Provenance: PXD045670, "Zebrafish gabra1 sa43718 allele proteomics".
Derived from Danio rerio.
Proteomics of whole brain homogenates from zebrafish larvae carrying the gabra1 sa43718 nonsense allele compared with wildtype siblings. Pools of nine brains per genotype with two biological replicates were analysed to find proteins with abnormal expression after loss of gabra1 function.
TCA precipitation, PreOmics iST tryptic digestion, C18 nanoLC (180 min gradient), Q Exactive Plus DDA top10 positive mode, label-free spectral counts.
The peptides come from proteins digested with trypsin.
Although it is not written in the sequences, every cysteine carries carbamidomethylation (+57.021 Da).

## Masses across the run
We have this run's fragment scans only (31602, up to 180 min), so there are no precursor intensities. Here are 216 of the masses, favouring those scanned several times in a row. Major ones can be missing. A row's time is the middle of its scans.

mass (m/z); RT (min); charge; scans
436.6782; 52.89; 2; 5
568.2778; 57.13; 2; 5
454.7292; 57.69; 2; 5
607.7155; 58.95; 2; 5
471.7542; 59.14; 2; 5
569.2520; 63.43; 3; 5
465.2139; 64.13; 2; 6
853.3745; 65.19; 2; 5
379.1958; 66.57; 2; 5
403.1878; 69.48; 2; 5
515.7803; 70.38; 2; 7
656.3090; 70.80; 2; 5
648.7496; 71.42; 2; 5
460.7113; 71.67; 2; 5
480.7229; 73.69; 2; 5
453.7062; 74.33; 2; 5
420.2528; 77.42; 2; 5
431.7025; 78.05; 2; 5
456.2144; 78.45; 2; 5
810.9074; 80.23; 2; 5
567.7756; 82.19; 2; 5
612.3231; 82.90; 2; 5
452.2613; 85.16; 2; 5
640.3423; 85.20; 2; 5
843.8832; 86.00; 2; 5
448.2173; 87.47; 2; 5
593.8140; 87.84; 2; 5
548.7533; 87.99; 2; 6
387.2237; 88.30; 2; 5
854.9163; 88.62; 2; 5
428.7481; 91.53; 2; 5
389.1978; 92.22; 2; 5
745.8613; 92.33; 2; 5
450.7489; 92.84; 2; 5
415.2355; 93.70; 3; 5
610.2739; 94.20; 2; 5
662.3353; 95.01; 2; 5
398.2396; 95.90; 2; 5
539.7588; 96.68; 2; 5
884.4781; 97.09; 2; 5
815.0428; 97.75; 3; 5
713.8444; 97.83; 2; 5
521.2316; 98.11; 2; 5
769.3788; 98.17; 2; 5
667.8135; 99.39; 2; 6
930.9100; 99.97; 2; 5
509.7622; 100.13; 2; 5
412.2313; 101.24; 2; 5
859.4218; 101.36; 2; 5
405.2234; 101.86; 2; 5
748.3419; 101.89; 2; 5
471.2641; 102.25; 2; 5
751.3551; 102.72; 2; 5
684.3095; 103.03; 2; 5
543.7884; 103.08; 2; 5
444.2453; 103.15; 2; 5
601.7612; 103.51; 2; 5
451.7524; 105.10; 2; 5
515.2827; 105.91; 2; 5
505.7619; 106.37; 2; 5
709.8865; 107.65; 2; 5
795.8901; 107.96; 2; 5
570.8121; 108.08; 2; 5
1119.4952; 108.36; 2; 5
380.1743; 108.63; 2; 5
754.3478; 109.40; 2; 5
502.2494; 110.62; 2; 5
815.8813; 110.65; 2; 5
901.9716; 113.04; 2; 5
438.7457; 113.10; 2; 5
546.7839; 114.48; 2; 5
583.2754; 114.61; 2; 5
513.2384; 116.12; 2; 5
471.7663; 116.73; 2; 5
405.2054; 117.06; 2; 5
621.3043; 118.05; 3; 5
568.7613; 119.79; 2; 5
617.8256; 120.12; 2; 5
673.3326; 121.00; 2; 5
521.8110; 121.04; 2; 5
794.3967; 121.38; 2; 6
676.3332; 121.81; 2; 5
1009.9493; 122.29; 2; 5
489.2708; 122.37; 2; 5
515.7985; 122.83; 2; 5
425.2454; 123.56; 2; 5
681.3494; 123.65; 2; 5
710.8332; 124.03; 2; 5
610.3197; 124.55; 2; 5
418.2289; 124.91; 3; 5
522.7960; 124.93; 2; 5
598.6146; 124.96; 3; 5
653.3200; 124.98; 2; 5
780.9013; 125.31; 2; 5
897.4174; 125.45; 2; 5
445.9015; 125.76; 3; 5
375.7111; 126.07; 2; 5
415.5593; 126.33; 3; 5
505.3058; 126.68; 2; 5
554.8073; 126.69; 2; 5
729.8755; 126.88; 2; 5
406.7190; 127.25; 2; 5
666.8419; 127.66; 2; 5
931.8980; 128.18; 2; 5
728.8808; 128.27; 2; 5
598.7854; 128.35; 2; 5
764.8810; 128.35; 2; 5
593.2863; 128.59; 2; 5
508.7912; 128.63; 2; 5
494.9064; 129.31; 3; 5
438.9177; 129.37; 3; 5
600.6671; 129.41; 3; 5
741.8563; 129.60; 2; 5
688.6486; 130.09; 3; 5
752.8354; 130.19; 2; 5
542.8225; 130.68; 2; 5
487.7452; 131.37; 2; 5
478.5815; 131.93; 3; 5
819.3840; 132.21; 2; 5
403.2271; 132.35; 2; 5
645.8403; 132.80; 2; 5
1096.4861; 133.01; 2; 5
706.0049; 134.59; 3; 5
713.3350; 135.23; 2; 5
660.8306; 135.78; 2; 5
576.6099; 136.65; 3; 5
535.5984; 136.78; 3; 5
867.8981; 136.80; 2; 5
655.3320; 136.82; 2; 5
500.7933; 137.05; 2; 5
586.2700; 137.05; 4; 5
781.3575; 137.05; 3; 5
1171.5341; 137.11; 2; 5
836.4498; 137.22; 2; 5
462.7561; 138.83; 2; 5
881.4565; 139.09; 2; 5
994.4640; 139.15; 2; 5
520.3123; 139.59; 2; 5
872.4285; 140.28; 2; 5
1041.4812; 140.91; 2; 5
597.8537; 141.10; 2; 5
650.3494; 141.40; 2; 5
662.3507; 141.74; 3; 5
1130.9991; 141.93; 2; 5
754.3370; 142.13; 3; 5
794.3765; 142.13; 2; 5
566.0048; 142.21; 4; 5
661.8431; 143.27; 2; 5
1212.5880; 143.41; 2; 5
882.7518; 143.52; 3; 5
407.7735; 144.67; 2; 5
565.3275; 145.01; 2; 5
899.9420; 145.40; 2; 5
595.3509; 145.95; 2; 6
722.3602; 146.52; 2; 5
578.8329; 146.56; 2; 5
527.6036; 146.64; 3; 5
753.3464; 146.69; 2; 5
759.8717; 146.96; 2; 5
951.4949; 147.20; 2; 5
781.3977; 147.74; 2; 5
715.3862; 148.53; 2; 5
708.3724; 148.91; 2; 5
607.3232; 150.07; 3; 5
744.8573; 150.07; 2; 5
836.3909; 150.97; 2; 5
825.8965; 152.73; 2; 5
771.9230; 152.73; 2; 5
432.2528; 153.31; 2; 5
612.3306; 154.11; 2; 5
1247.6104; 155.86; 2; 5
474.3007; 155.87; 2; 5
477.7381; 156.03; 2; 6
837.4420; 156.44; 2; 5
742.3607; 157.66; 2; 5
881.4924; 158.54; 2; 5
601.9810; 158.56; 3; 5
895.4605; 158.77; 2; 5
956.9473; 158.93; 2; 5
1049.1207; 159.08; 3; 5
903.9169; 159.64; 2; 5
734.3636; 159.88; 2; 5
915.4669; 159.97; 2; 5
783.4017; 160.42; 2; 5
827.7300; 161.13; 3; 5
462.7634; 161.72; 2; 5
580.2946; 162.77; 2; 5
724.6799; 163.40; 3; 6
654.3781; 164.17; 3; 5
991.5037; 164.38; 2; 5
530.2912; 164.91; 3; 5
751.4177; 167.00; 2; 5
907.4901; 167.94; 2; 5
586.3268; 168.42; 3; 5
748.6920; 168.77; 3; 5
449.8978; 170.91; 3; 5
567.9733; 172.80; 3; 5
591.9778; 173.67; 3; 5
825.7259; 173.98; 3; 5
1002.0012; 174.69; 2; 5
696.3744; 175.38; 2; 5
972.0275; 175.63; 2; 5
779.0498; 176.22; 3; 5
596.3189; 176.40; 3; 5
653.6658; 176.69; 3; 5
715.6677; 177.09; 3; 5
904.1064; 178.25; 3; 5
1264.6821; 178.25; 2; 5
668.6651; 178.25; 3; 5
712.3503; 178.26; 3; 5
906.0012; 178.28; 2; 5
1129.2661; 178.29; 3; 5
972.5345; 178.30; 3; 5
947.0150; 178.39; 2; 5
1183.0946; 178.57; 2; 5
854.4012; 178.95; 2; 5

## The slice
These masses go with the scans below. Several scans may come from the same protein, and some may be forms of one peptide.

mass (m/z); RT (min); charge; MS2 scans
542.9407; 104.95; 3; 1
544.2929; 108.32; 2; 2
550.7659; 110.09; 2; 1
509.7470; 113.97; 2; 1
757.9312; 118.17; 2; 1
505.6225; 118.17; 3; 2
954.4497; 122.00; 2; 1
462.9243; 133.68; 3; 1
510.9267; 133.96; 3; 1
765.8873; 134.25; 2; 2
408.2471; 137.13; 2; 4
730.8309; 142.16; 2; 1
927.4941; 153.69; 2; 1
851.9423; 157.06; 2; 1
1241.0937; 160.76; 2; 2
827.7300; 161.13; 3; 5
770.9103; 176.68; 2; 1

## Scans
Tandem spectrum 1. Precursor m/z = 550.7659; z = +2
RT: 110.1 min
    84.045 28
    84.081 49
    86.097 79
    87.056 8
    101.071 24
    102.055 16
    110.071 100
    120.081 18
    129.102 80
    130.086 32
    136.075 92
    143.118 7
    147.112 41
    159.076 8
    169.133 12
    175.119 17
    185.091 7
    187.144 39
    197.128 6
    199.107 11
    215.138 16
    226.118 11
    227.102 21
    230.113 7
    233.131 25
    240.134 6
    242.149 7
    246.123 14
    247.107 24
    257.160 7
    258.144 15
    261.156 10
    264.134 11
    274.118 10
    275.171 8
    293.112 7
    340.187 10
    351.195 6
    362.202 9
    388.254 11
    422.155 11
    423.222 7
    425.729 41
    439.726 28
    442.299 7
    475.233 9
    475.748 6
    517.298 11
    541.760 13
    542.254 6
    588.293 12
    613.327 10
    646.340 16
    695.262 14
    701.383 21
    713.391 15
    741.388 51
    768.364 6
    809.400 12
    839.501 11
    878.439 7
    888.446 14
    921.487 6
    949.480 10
Interpreted peaks:
- 136.075: imm(Y)
- 129.102: y1-H2O
- 86.097: imm(L/I)
- 84.081: imm(K-NH3)
- 147.112: y1
- 130.086: y1-NH3
- 84.045: imm(E-H2O)
- 101.071: a1
- 102.055: imm(E)
- 646.340: y5
- 258.144: y2-NH3
- 695.262: b5-H2O
- 541.760: precursor-H2O^2+
- 809.400: y6
- 388.254: y3
- 422.155: internal YEE
- 264.134: a2
- 517.298: y4
- 274.118: b2-H2O
- 275.171: y2
- 257.160: y2-H2O
- 542.254: precursor-NH3^2+
Proposed peptide: QYYEELQK (prob. 99%)
Protein: Nuclear receptor coactivator 5 isoform X1 (ncoa5, A0A8M2BDI8)
Looks chimeric with: IDRLDGAHAPELTNK/3 at m/z 550.62, with y2 261.156, y3 362.202, b5 613.327, y6 701.383, b7 741.388, b8 878.439, b9 949.480

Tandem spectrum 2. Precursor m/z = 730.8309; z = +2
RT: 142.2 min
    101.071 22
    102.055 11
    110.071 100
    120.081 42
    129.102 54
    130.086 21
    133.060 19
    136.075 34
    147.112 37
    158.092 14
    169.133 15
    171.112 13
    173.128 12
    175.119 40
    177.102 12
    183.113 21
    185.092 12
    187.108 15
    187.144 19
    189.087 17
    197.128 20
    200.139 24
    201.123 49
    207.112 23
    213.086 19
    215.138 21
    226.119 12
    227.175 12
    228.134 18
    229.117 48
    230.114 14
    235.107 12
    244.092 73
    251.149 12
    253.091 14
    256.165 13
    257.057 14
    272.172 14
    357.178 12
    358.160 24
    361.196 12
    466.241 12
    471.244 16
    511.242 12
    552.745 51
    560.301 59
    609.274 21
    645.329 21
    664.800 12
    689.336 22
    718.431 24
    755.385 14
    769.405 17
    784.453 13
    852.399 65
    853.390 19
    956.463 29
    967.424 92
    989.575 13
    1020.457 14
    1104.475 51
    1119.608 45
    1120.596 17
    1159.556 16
Interpreted peaks:
- 110.071: imm(H)
- 967.424: y7
- 244.092: b2
- 852.399: y6
- 1104.475: y8
- 552.745: y8^2+
- 175.119: y1
- 136.075: imm(Y)
- 101.071: imm(Q)
- 689.336: y5
- 471.244: y3-H2O
- 158.092: y1-NH3
- 253.091: internal HD
- 664.800: y10-NH3^2+
- 251.149: internal LH
- 357.178: b3
- 361.196: y2
- 102.055: imm(E)
Proposed peptide: DQLHDYEAQWR (prob. 99%)
Protein: YLP motif-containing protein 1 (ylpm1, F6P6X1)

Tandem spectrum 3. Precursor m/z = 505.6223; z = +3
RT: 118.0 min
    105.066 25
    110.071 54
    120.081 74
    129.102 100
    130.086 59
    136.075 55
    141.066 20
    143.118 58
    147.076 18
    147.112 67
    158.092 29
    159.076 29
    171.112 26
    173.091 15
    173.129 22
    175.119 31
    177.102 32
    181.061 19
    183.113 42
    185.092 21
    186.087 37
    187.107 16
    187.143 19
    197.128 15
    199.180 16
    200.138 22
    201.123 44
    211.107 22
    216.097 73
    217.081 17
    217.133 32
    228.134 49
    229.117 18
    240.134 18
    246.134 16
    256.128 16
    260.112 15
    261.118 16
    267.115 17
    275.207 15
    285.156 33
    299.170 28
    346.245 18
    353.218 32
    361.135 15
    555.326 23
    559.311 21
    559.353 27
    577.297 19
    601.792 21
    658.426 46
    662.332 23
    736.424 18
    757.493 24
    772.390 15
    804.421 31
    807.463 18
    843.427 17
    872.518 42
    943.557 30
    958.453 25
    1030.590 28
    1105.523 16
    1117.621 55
Interpreted peaks:
- 129.102: y1-H2O
- 147.112: y1
- 130.086: y1-NH3
- 1117.621: y11
- 228.134: b2
- 658.426: y6
- 872.518: y8
- 285.156: internal NAV
- 943.557: y9
- 299.170: b3
- 1030.590: y10
- 559.353: y5
- 757.493: y7
- 200.138: a2
- 211.107: b2-NH3
- 559.311: y11^2+
- 346.245: y3
- 275.207: y2
- 361.135: internal SSAD
Proposed peptide: INAVSSADVVNVAKK (prob. 99%)
Protein: Cytochrome b-c1 complex subunit 2, mitochondrial (uqcrc2b, Q6IQ59)

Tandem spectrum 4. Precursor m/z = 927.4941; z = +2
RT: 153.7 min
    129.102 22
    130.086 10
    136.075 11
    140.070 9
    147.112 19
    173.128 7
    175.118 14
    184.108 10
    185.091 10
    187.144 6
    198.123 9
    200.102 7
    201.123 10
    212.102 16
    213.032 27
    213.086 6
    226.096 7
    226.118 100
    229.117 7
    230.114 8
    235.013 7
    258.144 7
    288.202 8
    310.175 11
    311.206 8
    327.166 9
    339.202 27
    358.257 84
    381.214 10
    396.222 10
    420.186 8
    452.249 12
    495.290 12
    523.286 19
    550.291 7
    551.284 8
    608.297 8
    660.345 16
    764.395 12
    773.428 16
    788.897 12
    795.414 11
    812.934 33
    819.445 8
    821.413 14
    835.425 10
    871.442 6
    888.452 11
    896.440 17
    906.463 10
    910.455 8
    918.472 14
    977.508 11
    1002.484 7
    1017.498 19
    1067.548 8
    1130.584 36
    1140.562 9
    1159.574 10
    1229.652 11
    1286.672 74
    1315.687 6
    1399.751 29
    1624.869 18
Interpreted peaks:
- 226.118: internal PQ
- 1286.672: y12
- 1130.584: y10
- 812.934: y15^2+
- 1399.751: y13
- 339.202: internal PQI
- 129.102: y1-H2O
- 1017.498: y9
- 147.112: y1
- 523.286: y5
- 1624.869: y15
- 660.345: y6
- 212.102: b2-H2O
- 773.428: y7
- 918.472: precursor-H2O^2+
- 495.290: internal PQIGV
- 452.249: y4
- 764.395: b15-NH3^2+
- 310.175: y2
- 136.075: imm(Y)
- 1229.652: y11
- 888.452: y8
- 201.123: internal DL-CO
- 130.086: y1-NH3
- 381.214: y3
- 396.222: internal PQIG
- 198.123: internal PQ-CO
- 327.166: b3
- 608.297: b6-NH3
- 230.114: b2
- 551.284: b5-NH3
- 229.117: internal DL
- 550.291: b5-H2O
- 213.086: b2-NH3
Proposed peptide: QTPQIGVIEDLHAAAYK (prob. 99%)
Protein: Cytochrome b-c1 complex subunit 2, mitochondrial (uqcrc2b, Q6IQ59)

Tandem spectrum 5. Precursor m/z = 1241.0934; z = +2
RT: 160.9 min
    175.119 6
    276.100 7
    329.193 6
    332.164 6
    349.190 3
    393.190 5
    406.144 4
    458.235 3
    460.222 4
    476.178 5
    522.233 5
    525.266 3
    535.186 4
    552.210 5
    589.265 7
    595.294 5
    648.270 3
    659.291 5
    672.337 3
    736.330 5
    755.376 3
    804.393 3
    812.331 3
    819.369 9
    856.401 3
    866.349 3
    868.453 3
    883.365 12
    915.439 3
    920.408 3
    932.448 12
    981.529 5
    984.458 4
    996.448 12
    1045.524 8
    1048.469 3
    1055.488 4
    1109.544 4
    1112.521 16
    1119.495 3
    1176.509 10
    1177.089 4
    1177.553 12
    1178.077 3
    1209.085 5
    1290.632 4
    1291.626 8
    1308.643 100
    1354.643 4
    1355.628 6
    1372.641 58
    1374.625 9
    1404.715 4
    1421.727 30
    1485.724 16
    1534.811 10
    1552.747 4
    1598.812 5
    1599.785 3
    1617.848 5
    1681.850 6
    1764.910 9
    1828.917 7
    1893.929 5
Interpreted peaks:
- 1308.643: y12-CH4SO
- 1372.641: y12
- 1421.727: y13-CH4SO
- 1112.521: y10-CH4SO
- 1485.724: y13
- 883.365: b7
- 996.448: b8
- 1176.509: y10
- 1534.811: y14-CH4SO
- 329.193: y3-CH4SO
- 1355.628: y12-NH3
- 175.119: y1
- 595.294: y5-CH4SO
- 522.233: y4
- 1598.812: y14
- 1209.085: precursor-CH4SO^2+
- 393.190: y3
- 659.291: y5
- 1109.544: b9
- 984.458: y8-CH4SO
- 1354.643: y12-H2O
- 856.401: y7-CH4SO
- 1048.469: y8
- 920.408: y7
- 1119.495: y9
- 458.235: y4-CH4SO
- 866.349: b7-NH3
Proposed peptide: LAM(diox)QEFMILPVGAQNFHEAM(ox)R (prob. 50%); alternatively LAMQEFM(diox)ILPVGAQNFHEAM(ox)R (prob. 35%)
Protein: Beta-enolase isoform X1 (eno3, A0AC58IJ50)

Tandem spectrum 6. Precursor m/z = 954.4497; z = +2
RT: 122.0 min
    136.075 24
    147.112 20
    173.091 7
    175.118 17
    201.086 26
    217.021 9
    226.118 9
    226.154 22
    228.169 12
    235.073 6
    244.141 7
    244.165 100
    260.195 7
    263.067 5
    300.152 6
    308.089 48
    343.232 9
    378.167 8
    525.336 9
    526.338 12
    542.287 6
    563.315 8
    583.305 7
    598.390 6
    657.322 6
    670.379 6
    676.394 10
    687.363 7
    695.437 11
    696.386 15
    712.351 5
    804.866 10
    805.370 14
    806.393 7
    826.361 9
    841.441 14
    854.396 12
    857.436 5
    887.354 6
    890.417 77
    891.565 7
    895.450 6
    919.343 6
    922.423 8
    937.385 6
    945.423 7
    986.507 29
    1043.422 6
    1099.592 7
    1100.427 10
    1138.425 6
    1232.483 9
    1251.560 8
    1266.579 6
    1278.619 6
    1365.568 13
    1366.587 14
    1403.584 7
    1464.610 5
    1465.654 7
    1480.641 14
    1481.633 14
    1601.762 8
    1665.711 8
Interpreted peaks:
- 244.165: y2
- 201.086: b2
- 136.075: imm(Y)
- 226.154: y2-H2O
- 147.112: y1
- 1366.587: y12
- 805.370: y14^2+ isotope
- 1481.633: y13 isotope
- 1480.641: y13
- 854.396: y15^2+
- 1100.427: b10-NH3
- 804.866: y14^2+
- 676.394: y6
- 1232.483: b11
- 343.232: y3
- 1251.560: y11
- 563.315: y5
- 945.423: precursor-H2O^2+
- 173.091: a2
- 300.152: b3
- 657.322: b6
- 887.354: b8
- 542.287: b5
Proposed peptide: AEVKNDDDETDLGYVPK (prob. 99%)
Protein: YLP motif-containing protein 1 (ylpm1, F6P6X1)

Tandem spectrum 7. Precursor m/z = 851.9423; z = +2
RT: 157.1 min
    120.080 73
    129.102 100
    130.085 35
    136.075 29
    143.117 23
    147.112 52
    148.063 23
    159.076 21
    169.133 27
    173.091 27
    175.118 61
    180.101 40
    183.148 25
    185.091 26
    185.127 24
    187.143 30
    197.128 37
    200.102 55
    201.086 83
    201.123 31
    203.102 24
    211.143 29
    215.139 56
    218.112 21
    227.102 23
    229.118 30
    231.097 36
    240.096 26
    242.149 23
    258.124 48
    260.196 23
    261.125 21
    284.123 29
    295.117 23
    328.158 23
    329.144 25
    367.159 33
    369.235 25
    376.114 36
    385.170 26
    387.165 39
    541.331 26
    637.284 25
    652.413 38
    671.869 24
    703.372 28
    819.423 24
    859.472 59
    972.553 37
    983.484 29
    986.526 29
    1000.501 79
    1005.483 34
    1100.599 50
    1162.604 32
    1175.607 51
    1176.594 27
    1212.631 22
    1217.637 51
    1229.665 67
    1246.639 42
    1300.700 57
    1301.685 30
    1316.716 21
Interpreted peaks:
- 129.102: y1-H2O
- 147.112: y1
- 1217.637: y11
- 258.124: b2
- 387.165: b3
- 130.085: y1-NH3
- 1316.716: y12
Proposed peptide: AWEVSDLTGRVNLDK (prob. 90%)
Protein: Cytochrome b-c1 complex subunit 2, mitochondrial (uqcrc2b, Q6IQ59)

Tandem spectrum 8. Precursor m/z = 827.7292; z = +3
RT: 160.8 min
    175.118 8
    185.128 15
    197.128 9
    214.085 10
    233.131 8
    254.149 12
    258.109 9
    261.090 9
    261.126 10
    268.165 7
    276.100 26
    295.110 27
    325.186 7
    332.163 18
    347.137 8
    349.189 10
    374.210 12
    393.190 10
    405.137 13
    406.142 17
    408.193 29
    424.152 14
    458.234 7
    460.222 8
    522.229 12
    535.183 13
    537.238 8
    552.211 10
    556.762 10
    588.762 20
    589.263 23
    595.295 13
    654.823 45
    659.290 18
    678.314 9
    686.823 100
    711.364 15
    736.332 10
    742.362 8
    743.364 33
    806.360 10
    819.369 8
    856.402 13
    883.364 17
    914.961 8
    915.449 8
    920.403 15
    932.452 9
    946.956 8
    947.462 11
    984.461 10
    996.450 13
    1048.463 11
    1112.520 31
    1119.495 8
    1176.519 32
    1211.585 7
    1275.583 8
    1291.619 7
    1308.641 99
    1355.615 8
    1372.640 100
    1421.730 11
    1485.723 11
Interpreted peaks:
- 686.823: y12^2+
- 1372.640: y12
- 1308.641: y12-CH4SO
- 654.823: y12-CH4SO^2+
- 743.364: y13^2+
- 1176.519: y10
- 1112.520: y10-CH4SO
- 589.263: y10^2+ isotope
- 588.762: y10^2+
- 659.290: y5
- 883.364: b7
- 711.364: y13-CH4SO^2+
- 185.128: b2
- 920.403: y7
- 856.402: y7-CH4SO
- 595.295: y5-CH4SO
- 996.450: b8
- 522.229: y4
- 254.149: internal PVG
- 1485.723: y13
- 1048.463: y8
- 1421.730: y13-CH4SO
- 393.190: y3
- 984.461: y8-CH4SO
- 556.762: y10-CH4SO^2+
- 806.360: y6
- 258.109: internal QE
- 197.128: internal PV
- 678.314: y12-NH3^2+
- 1275.583: y11
- 742.362: y6-CH4SO
- 1119.495: y9
- 175.118: y1
- 1355.615: y12-NH3
- 458.234: y4-CH4SO
- 325.186: internal PVGA
- 1211.585: y11-CH4SO
Proposed peptide: LAM(diox)QEFMILPVGAQNFHEAM(ox)R (prob. 45%); alternatively LAMQEFM(diox)ILPVGAQNFHEAM(ox)R (prob. 45%)
Protein: Beta-enolase isoform X1 (eno3, A0AC58IJ50)

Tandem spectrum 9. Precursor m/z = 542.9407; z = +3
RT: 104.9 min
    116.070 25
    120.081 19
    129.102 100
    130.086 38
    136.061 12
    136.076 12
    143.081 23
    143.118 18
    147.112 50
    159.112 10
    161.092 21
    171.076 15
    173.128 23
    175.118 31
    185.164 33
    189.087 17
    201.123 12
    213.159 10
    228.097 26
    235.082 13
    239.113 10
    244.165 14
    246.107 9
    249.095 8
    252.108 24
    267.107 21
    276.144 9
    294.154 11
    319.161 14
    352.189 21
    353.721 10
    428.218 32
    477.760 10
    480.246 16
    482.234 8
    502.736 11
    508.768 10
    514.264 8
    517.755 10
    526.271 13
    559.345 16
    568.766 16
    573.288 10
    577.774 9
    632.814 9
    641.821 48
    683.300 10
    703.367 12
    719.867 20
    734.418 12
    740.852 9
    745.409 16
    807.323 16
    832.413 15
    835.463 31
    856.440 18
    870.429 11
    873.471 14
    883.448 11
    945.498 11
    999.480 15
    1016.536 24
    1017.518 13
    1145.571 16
Interpreted peaks:
- 129.102: y1-H2O
- 147.112: y1
- 641.821: y11^2+
- 130.086: y1-NH3
- 228.097: b3-H2O
- 1016.536: y9
- 352.189: y6^2+
- 161.092: a2
- 719.867: y13^2+
- 189.087: b2
- 480.246: y13^3+
- 1145.571: y10
- 832.413: y7
- 171.076: b2-H2O
- 319.161: y3
- 703.367: y6
- 945.498: y8
- 294.154: internal GVH
- 573.288: y10^2+
- 508.768: y9^2+
- 246.107: b3
- 632.814: y11-H2O^2+
- 740.852: b14^2+
- 482.234: b5
- 514.264: internal ELRD
Proposed peptide: STGVHEALELRDGDK (prob. 99%)
Protein: Beta-enolase isoform X1 (eno3, A0AC58IJ50)

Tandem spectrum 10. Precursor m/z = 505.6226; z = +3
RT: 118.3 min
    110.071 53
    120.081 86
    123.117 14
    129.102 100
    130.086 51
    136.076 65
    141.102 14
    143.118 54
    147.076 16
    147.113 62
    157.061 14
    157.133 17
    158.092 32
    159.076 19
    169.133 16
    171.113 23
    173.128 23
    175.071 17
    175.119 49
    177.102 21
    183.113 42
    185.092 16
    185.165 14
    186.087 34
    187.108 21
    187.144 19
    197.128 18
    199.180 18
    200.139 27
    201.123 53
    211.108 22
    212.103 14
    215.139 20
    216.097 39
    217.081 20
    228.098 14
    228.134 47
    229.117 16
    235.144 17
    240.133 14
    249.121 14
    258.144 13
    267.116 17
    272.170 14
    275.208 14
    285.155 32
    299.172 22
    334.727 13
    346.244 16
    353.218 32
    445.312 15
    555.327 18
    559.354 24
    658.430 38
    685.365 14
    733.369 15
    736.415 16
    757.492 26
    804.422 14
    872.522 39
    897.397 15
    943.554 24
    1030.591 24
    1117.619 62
Same precursor as scan 3 and at about the same time. Recurring here: that scan's y3, y5, y6, y7, y8, y9, y10 and y11.
Interpreted peaks:
- 129.102: y1-H2O
- 1117.619: y11
- 147.113: y1
- 130.086: y1-NH3
- 228.134: b2
- 872.522: y8
- 658.430: y6
- 285.155: internal NAV
- 200.139: a2
- 757.492: y7
- 559.354: y5
- 1030.591: y10
- 943.554: y9
- 299.172: b3
- 211.108: b2-NH3
- 346.244: y3
- 445.312: y4
- 240.133: internal AVS-H2O
- 275.208: y2
- 258.144: internal AVS
Proposed peptide: INAVSSADVVNVAKK (prob. 99%)
Protein: Cytochrome b-c1 complex subunit 2, mitochondrial (uqcrc2b, Q6IQ59)

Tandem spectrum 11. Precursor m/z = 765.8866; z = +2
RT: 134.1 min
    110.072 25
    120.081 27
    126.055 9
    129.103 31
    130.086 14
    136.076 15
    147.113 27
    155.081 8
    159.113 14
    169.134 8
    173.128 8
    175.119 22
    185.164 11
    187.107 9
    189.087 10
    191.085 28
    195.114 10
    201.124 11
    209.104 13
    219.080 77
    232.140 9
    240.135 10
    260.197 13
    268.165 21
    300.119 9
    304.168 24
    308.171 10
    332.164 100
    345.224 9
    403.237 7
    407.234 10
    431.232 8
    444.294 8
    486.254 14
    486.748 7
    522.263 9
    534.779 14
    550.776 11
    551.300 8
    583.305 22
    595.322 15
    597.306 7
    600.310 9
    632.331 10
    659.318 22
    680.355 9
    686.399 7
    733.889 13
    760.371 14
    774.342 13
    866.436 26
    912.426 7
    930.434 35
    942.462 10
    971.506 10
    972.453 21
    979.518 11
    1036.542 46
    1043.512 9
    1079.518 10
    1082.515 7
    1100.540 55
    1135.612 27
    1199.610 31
Interpreted peaks:
- 332.164: b3
- 219.080: b2
- 1100.540: y10
- 1036.542: y10-CH4SO
- 930.434: y8
- 1199.610: y11
- 129.103: y1-H2O
- 191.085: a2
- 1135.612: y11-CH4SO
- 147.113: y1
- 866.436: y8-CH4SO
- 110.072: imm(H)
- 304.168: a3
- 659.318: y5
- 268.165: b3-CH4SO
- 595.322: y5-CH4SO
- 130.086: y1-NH3
- 774.342: y6
- 733.889: precursor-CH4SO^2+
- 260.197: y2
- 550.776: y10^2+
- 979.518: y9-CH4SO
- 407.234: y3
- 600.310: y11^2+
- 1043.512: y9
- 522.263: y4
- 155.081: b2-CH4SO
- 431.232: b4
- 912.426: y8-H2O
- 403.237: a4
Proposed peptide: M(ox)ALVGLGVDHDM(ox)LK (prob. 99%)
Protein: Cytochrome b-c1 complex subunit 2, mitochondrial (uqcrc2b, Q6IQ59)

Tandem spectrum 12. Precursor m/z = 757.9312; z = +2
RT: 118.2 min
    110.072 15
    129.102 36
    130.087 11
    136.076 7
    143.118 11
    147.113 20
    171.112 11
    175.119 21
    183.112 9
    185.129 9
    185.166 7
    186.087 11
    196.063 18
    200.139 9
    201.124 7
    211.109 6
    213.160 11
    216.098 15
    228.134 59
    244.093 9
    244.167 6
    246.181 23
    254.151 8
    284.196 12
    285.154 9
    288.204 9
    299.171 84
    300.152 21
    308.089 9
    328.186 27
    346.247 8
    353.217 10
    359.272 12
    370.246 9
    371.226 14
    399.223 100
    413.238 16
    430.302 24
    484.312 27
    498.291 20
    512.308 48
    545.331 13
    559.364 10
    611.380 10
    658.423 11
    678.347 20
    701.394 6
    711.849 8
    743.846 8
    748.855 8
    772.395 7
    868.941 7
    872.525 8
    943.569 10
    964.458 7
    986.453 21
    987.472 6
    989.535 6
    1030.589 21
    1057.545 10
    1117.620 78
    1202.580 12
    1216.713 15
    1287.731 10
Same neutral mass as scan 10, in a different charge state and at about the same time. The peaks in common include scan 10's y1, y3, y5, y6, y8, y9, y10 and y11.
Interpreted peaks:
- 299.171: b3
- 1117.620: y11
- 228.134: b2
- 129.102: y1-H2O
- 1030.589: y10
- 147.113: y1
- 1216.713: y12
- 658.423: y6
- 130.087: y1-NH3
- 1287.731: y13
- 943.569: y9
- 559.364: y5
- 200.139: a2
- 285.154: internal NAV
- 872.525: y8
- 346.247: y3
- 211.109: b2-NH3
- 701.394: y14^2+
Proposed peptide: INAVSSADVVNVAKK (prob. 99%)
Protein: Cytochrome b-c1 complex subunit 2, mitochondrial (uqcrc2b, Q6IQ59)

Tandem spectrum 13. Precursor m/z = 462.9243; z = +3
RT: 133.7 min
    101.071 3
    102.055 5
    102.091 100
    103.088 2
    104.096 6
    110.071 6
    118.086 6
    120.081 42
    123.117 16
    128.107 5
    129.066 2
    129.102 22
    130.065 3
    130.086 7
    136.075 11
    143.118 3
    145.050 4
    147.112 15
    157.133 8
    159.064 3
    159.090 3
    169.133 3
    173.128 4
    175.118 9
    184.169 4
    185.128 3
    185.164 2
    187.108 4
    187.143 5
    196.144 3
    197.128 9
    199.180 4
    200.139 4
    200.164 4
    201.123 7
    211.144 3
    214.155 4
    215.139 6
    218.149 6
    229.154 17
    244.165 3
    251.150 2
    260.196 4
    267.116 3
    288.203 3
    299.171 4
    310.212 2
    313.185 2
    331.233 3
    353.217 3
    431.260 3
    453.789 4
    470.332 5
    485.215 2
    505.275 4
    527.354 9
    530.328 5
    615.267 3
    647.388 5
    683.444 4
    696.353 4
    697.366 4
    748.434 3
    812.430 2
Against scan 3, this peptide measures about 128.09 Da lighter. Shared peaks include that scan's b3 and y1. Moved by the same mass: scan 3's y3 to 218.149 (y2 here), y5 to 431.260 (y4 here), y6 to 530.328 (y5 here).
Interpreted peaks:
- 129.102: y1-H2O
- 147.112: y1
- 130.086: y1-NH3
- 201.123: y2-NH3
- 218.149: y2
- 530.328: y5
- 299.171: b3
- 200.139: a2
- 431.260: y4
Proposed peptide: INAVSSADVVNVAK (prob. 90%)
Protein: Cytochrome b-c1 complex subunit 2, mitochondrial (uqcrc2b, Q6IQ59)

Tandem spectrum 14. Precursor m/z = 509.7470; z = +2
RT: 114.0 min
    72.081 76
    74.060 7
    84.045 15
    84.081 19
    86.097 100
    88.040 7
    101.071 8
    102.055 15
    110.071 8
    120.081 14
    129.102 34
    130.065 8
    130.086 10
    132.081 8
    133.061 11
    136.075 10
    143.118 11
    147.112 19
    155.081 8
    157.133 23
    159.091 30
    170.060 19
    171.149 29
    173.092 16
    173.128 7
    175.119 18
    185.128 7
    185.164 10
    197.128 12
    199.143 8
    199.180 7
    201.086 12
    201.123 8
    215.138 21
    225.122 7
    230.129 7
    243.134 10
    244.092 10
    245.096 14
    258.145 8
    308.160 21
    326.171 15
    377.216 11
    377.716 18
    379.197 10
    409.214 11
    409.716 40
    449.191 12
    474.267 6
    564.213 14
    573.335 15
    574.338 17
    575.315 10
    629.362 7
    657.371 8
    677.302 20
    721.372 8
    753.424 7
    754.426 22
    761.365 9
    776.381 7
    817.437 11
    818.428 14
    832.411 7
Interpreted peaks:
- 86.097: imm(L/I)
- 129.102: y1-H2O
- 159.091: imm(W)
- 84.081: imm(K-NH3)
- 147.112: y1
- 84.045: imm(E-H2O)
- 102.055: imm(E)
- 130.086: y1-NH3
- 761.365: y6
- 258.145: y2-NH3
- 101.071: imm(Q)
- 832.411: y7
- 230.129: a2
- 88.040: imm(D)
Proposed peptide: WADLEEQK (prob. 90%)
Protein: YLP motif-containing protein 1 (ylpm1, F6P6X1)

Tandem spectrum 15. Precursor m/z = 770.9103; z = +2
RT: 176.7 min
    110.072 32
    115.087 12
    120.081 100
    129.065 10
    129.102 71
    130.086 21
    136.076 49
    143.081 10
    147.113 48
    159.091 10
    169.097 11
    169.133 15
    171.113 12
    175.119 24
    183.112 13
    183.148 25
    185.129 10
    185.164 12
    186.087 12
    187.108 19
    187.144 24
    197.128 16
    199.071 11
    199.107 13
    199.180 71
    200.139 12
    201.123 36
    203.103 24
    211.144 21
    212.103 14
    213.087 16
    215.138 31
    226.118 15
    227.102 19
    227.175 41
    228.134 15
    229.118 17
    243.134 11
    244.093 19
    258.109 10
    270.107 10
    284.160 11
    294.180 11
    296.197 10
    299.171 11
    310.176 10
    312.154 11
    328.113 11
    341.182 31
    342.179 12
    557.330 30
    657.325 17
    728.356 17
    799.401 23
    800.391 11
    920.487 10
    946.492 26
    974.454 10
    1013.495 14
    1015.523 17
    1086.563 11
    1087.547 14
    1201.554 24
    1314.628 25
Interpreted peaks:
- 120.081: imm(F)
- 199.180: a2
- 129.102: y1-H2O
- 147.113: y1
- 227.175: b2
- 1314.628: y12
- 1201.554: y11
- 799.401: y7
- 130.086: y1-NH3
- 728.356: y6
- 657.325: y5
- 1013.495: y9
- 294.180: y2
Proposed peptide: IIIGMDVAASEFFK (prob. 99%)
Protein: Beta-enolase isoform X1 (eno3, A0AC58IJ50)

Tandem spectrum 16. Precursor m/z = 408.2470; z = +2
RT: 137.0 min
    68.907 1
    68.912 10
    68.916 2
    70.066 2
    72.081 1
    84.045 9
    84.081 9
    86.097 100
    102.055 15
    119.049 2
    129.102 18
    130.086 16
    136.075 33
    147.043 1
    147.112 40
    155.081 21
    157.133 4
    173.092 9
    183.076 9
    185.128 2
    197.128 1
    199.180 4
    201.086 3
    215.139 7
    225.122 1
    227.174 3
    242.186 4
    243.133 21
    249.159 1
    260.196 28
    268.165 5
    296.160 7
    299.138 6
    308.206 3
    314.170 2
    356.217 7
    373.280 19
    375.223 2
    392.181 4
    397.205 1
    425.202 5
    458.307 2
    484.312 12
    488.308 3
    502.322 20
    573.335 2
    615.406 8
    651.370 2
Interpreted peaks:
- 86.097: imm(L/I)
- 147.112: y1
- 260.196: y2
- 243.133: internal LE
- 502.322: y4
- 373.280: y3
- 129.102: y1-H2O
- 130.086: y1-NH3
- 102.055: a1
- 484.312: y4-H2O
- 183.076: b2-H2O
- 173.092: a2
- 84.081: imm(K-NH3)
- 84.045: imm(E-H2O)
- 615.406: y5
- 296.160: b3-H2O
- 356.217: internal LEL
- 215.139: internal LE-CO
- 425.202: b4-H2O
- 199.180: internal LL-CO
- 242.186: y2-H2O
- 157.133: internal AL-CO
- 308.206: y5^2+
- 201.086: b2
- 227.174: internal LL
- 185.128: internal AL
- 314.170: b3
- 651.370: b6-H2O
- 225.122: internal LE-H2O
Proposed peptide: EALELLK (prob. 40%); alternatively EALELIK (prob. 40%)
Protein: Beta-enolase isoform X1 (eno3, A0AC58IJ50)

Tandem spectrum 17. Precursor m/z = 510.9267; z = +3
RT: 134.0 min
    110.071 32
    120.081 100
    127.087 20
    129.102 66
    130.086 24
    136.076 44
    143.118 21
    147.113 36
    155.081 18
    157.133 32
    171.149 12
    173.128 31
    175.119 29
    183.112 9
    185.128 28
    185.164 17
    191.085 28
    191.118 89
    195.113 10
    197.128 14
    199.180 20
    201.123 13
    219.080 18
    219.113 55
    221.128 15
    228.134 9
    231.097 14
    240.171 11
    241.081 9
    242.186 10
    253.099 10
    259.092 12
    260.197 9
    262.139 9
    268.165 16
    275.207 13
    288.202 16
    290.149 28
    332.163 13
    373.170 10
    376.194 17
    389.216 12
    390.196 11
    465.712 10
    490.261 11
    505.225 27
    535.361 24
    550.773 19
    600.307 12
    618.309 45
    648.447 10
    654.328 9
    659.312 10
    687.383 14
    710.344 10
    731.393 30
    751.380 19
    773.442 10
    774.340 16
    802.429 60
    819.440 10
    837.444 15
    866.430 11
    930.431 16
Same neutral mass as scan 11, in a different charge state and at about the same time. Shared peaks include scan 11's b3, y1, y2, y5, y6, y8, y10^2+ and y11^2+.
Interpreted peaks:
- 129.102: y1-H2O
- 147.113: y1
- 110.071: imm(H)
- 191.085: a2
- 505.225: y4-NH3
- 130.086: y1-NH3
- 550.773: y10^2+
- 219.080: b2
- 155.081: b2-CH4SO
- 930.431: y8
- 268.165: b3-CH4SO
- 774.340: y6
- 332.163: b3
- 600.307: y11^2+
- 866.430: y8-CH4SO
- 659.312: y5
- 242.186: y2-H2O
- 710.344: y6-CH4SO
- 260.197: y2
Proposed peptide: M(ox)ALVGLGVDHDM(ox)LK (prob. 99%)
Protein: Cytochrome b-c1 complex subunit 2, mitochondrial (uqcrc2b, Q6IQ59)
Looks chimeric with: AFAIIDQDK/2 at m/z 510.77, with b2 219.113, y2 262.139, b3 290.149, y3 390.196, y5 618.309, y6 731.393, y7 802.429

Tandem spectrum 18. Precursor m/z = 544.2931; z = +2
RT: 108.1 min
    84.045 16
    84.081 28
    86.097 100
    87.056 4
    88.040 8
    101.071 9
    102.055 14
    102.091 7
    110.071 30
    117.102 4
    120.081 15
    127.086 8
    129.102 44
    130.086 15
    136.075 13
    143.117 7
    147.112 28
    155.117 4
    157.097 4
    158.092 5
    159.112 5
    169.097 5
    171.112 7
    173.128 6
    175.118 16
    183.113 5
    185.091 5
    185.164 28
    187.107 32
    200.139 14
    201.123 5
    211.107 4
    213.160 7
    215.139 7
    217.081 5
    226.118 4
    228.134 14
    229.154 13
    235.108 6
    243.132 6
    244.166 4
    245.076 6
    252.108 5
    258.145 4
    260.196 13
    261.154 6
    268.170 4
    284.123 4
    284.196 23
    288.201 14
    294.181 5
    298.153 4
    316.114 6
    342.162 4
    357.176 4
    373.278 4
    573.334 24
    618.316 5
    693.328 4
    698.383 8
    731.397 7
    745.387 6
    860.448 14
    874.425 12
Interpreted peaks:
- 86.097: imm(L/I)
- 175.118: y1
- 84.045: imm(E-H2O)
- 200.139: a2
- 860.448: y7
- 228.134: b2
- 288.201: y2
- 102.055: imm(E)
- 101.071: imm(Q)
- 88.040: imm(D)
- 731.397: y6
- 618.316: y5
- 158.092: y1-NH3
- 357.176: b3
- 211.107: b2-NH3
Proposed peptide: VQELQSDLR (prob. 90%); alternatively NLEQSEVIR (prob. 5%)
Protein: Protein bicaudal D homolog 2 isoform X1 (bicd2b, A0AA52Z2I8)

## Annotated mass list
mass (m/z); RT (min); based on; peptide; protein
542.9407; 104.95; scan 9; STGVHEALELRDGDK; eno3
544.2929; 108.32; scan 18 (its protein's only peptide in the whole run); VQELQSDLR; bicd2b (rests on one peptide)
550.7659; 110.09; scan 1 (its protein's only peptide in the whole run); QYYEELQK; ncoa5 (rests on one peptide)
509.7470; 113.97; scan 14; WADLEEQK; ylpm1
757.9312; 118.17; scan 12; INAVSSADVVNVAKK; uqcrc2b
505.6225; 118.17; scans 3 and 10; INAVSSADVVNVAKK; uqcrc2b
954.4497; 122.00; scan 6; AEVKNDDDETDLGYVPK; ylpm1
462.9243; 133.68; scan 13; INAVSSADVVNVAK; uqcrc2b
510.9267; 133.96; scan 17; M(ox)ALVGLGVDHDM(ox)LK; uqcrc2b
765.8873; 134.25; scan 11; M(ox)ALVGLGVDHDM(ox)LK; uqcrc2b
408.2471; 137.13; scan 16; EALELLK (I or L uncertain); eno3
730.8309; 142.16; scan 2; DQLHDYEAQWR; ylpm1
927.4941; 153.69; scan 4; QTPQIGVIEDLHAAAYK; uqcrc2b
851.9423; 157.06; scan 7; AWEVSDLTGRVNLDK; uqcrc2b
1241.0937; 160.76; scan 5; LAM(diox)QEFMILPVGAQNFHEAM(ox)R (site uncertain); eno3
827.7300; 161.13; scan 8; LAM(diox)QEFMILPVGAQNFHEAM(ox)R (site uncertain); eno3
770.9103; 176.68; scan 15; IIIGMDVAASEFFK; eno3

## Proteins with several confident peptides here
- Scans 2, 6 and 14: 3 peptides of YLP motif-containing protein 1 (ylpm1, F6P6X1). These scans cover residues 354-364, 1732-1748 and 1805-1812 of its 1850 residues.
- Scans 3, 4, 7, 10, 11, 12, 13 and 17: 5 peptides of Cytochrome b-c1 complex subunit 2, mitochondrial (uqcrc2b, Q6IQ59). These scans cover residues 149-163, 168-184, 219-232 and 417-431 of its 454 residues.
- Scans 5, 8, 9, 15 and 16: 4 peptides of Beta-enolase isoform X1 (eno3, A0AC58IJ50). These scans cover residues 40-54, 163-183, 222-228 and 240-253 of its 433 residues.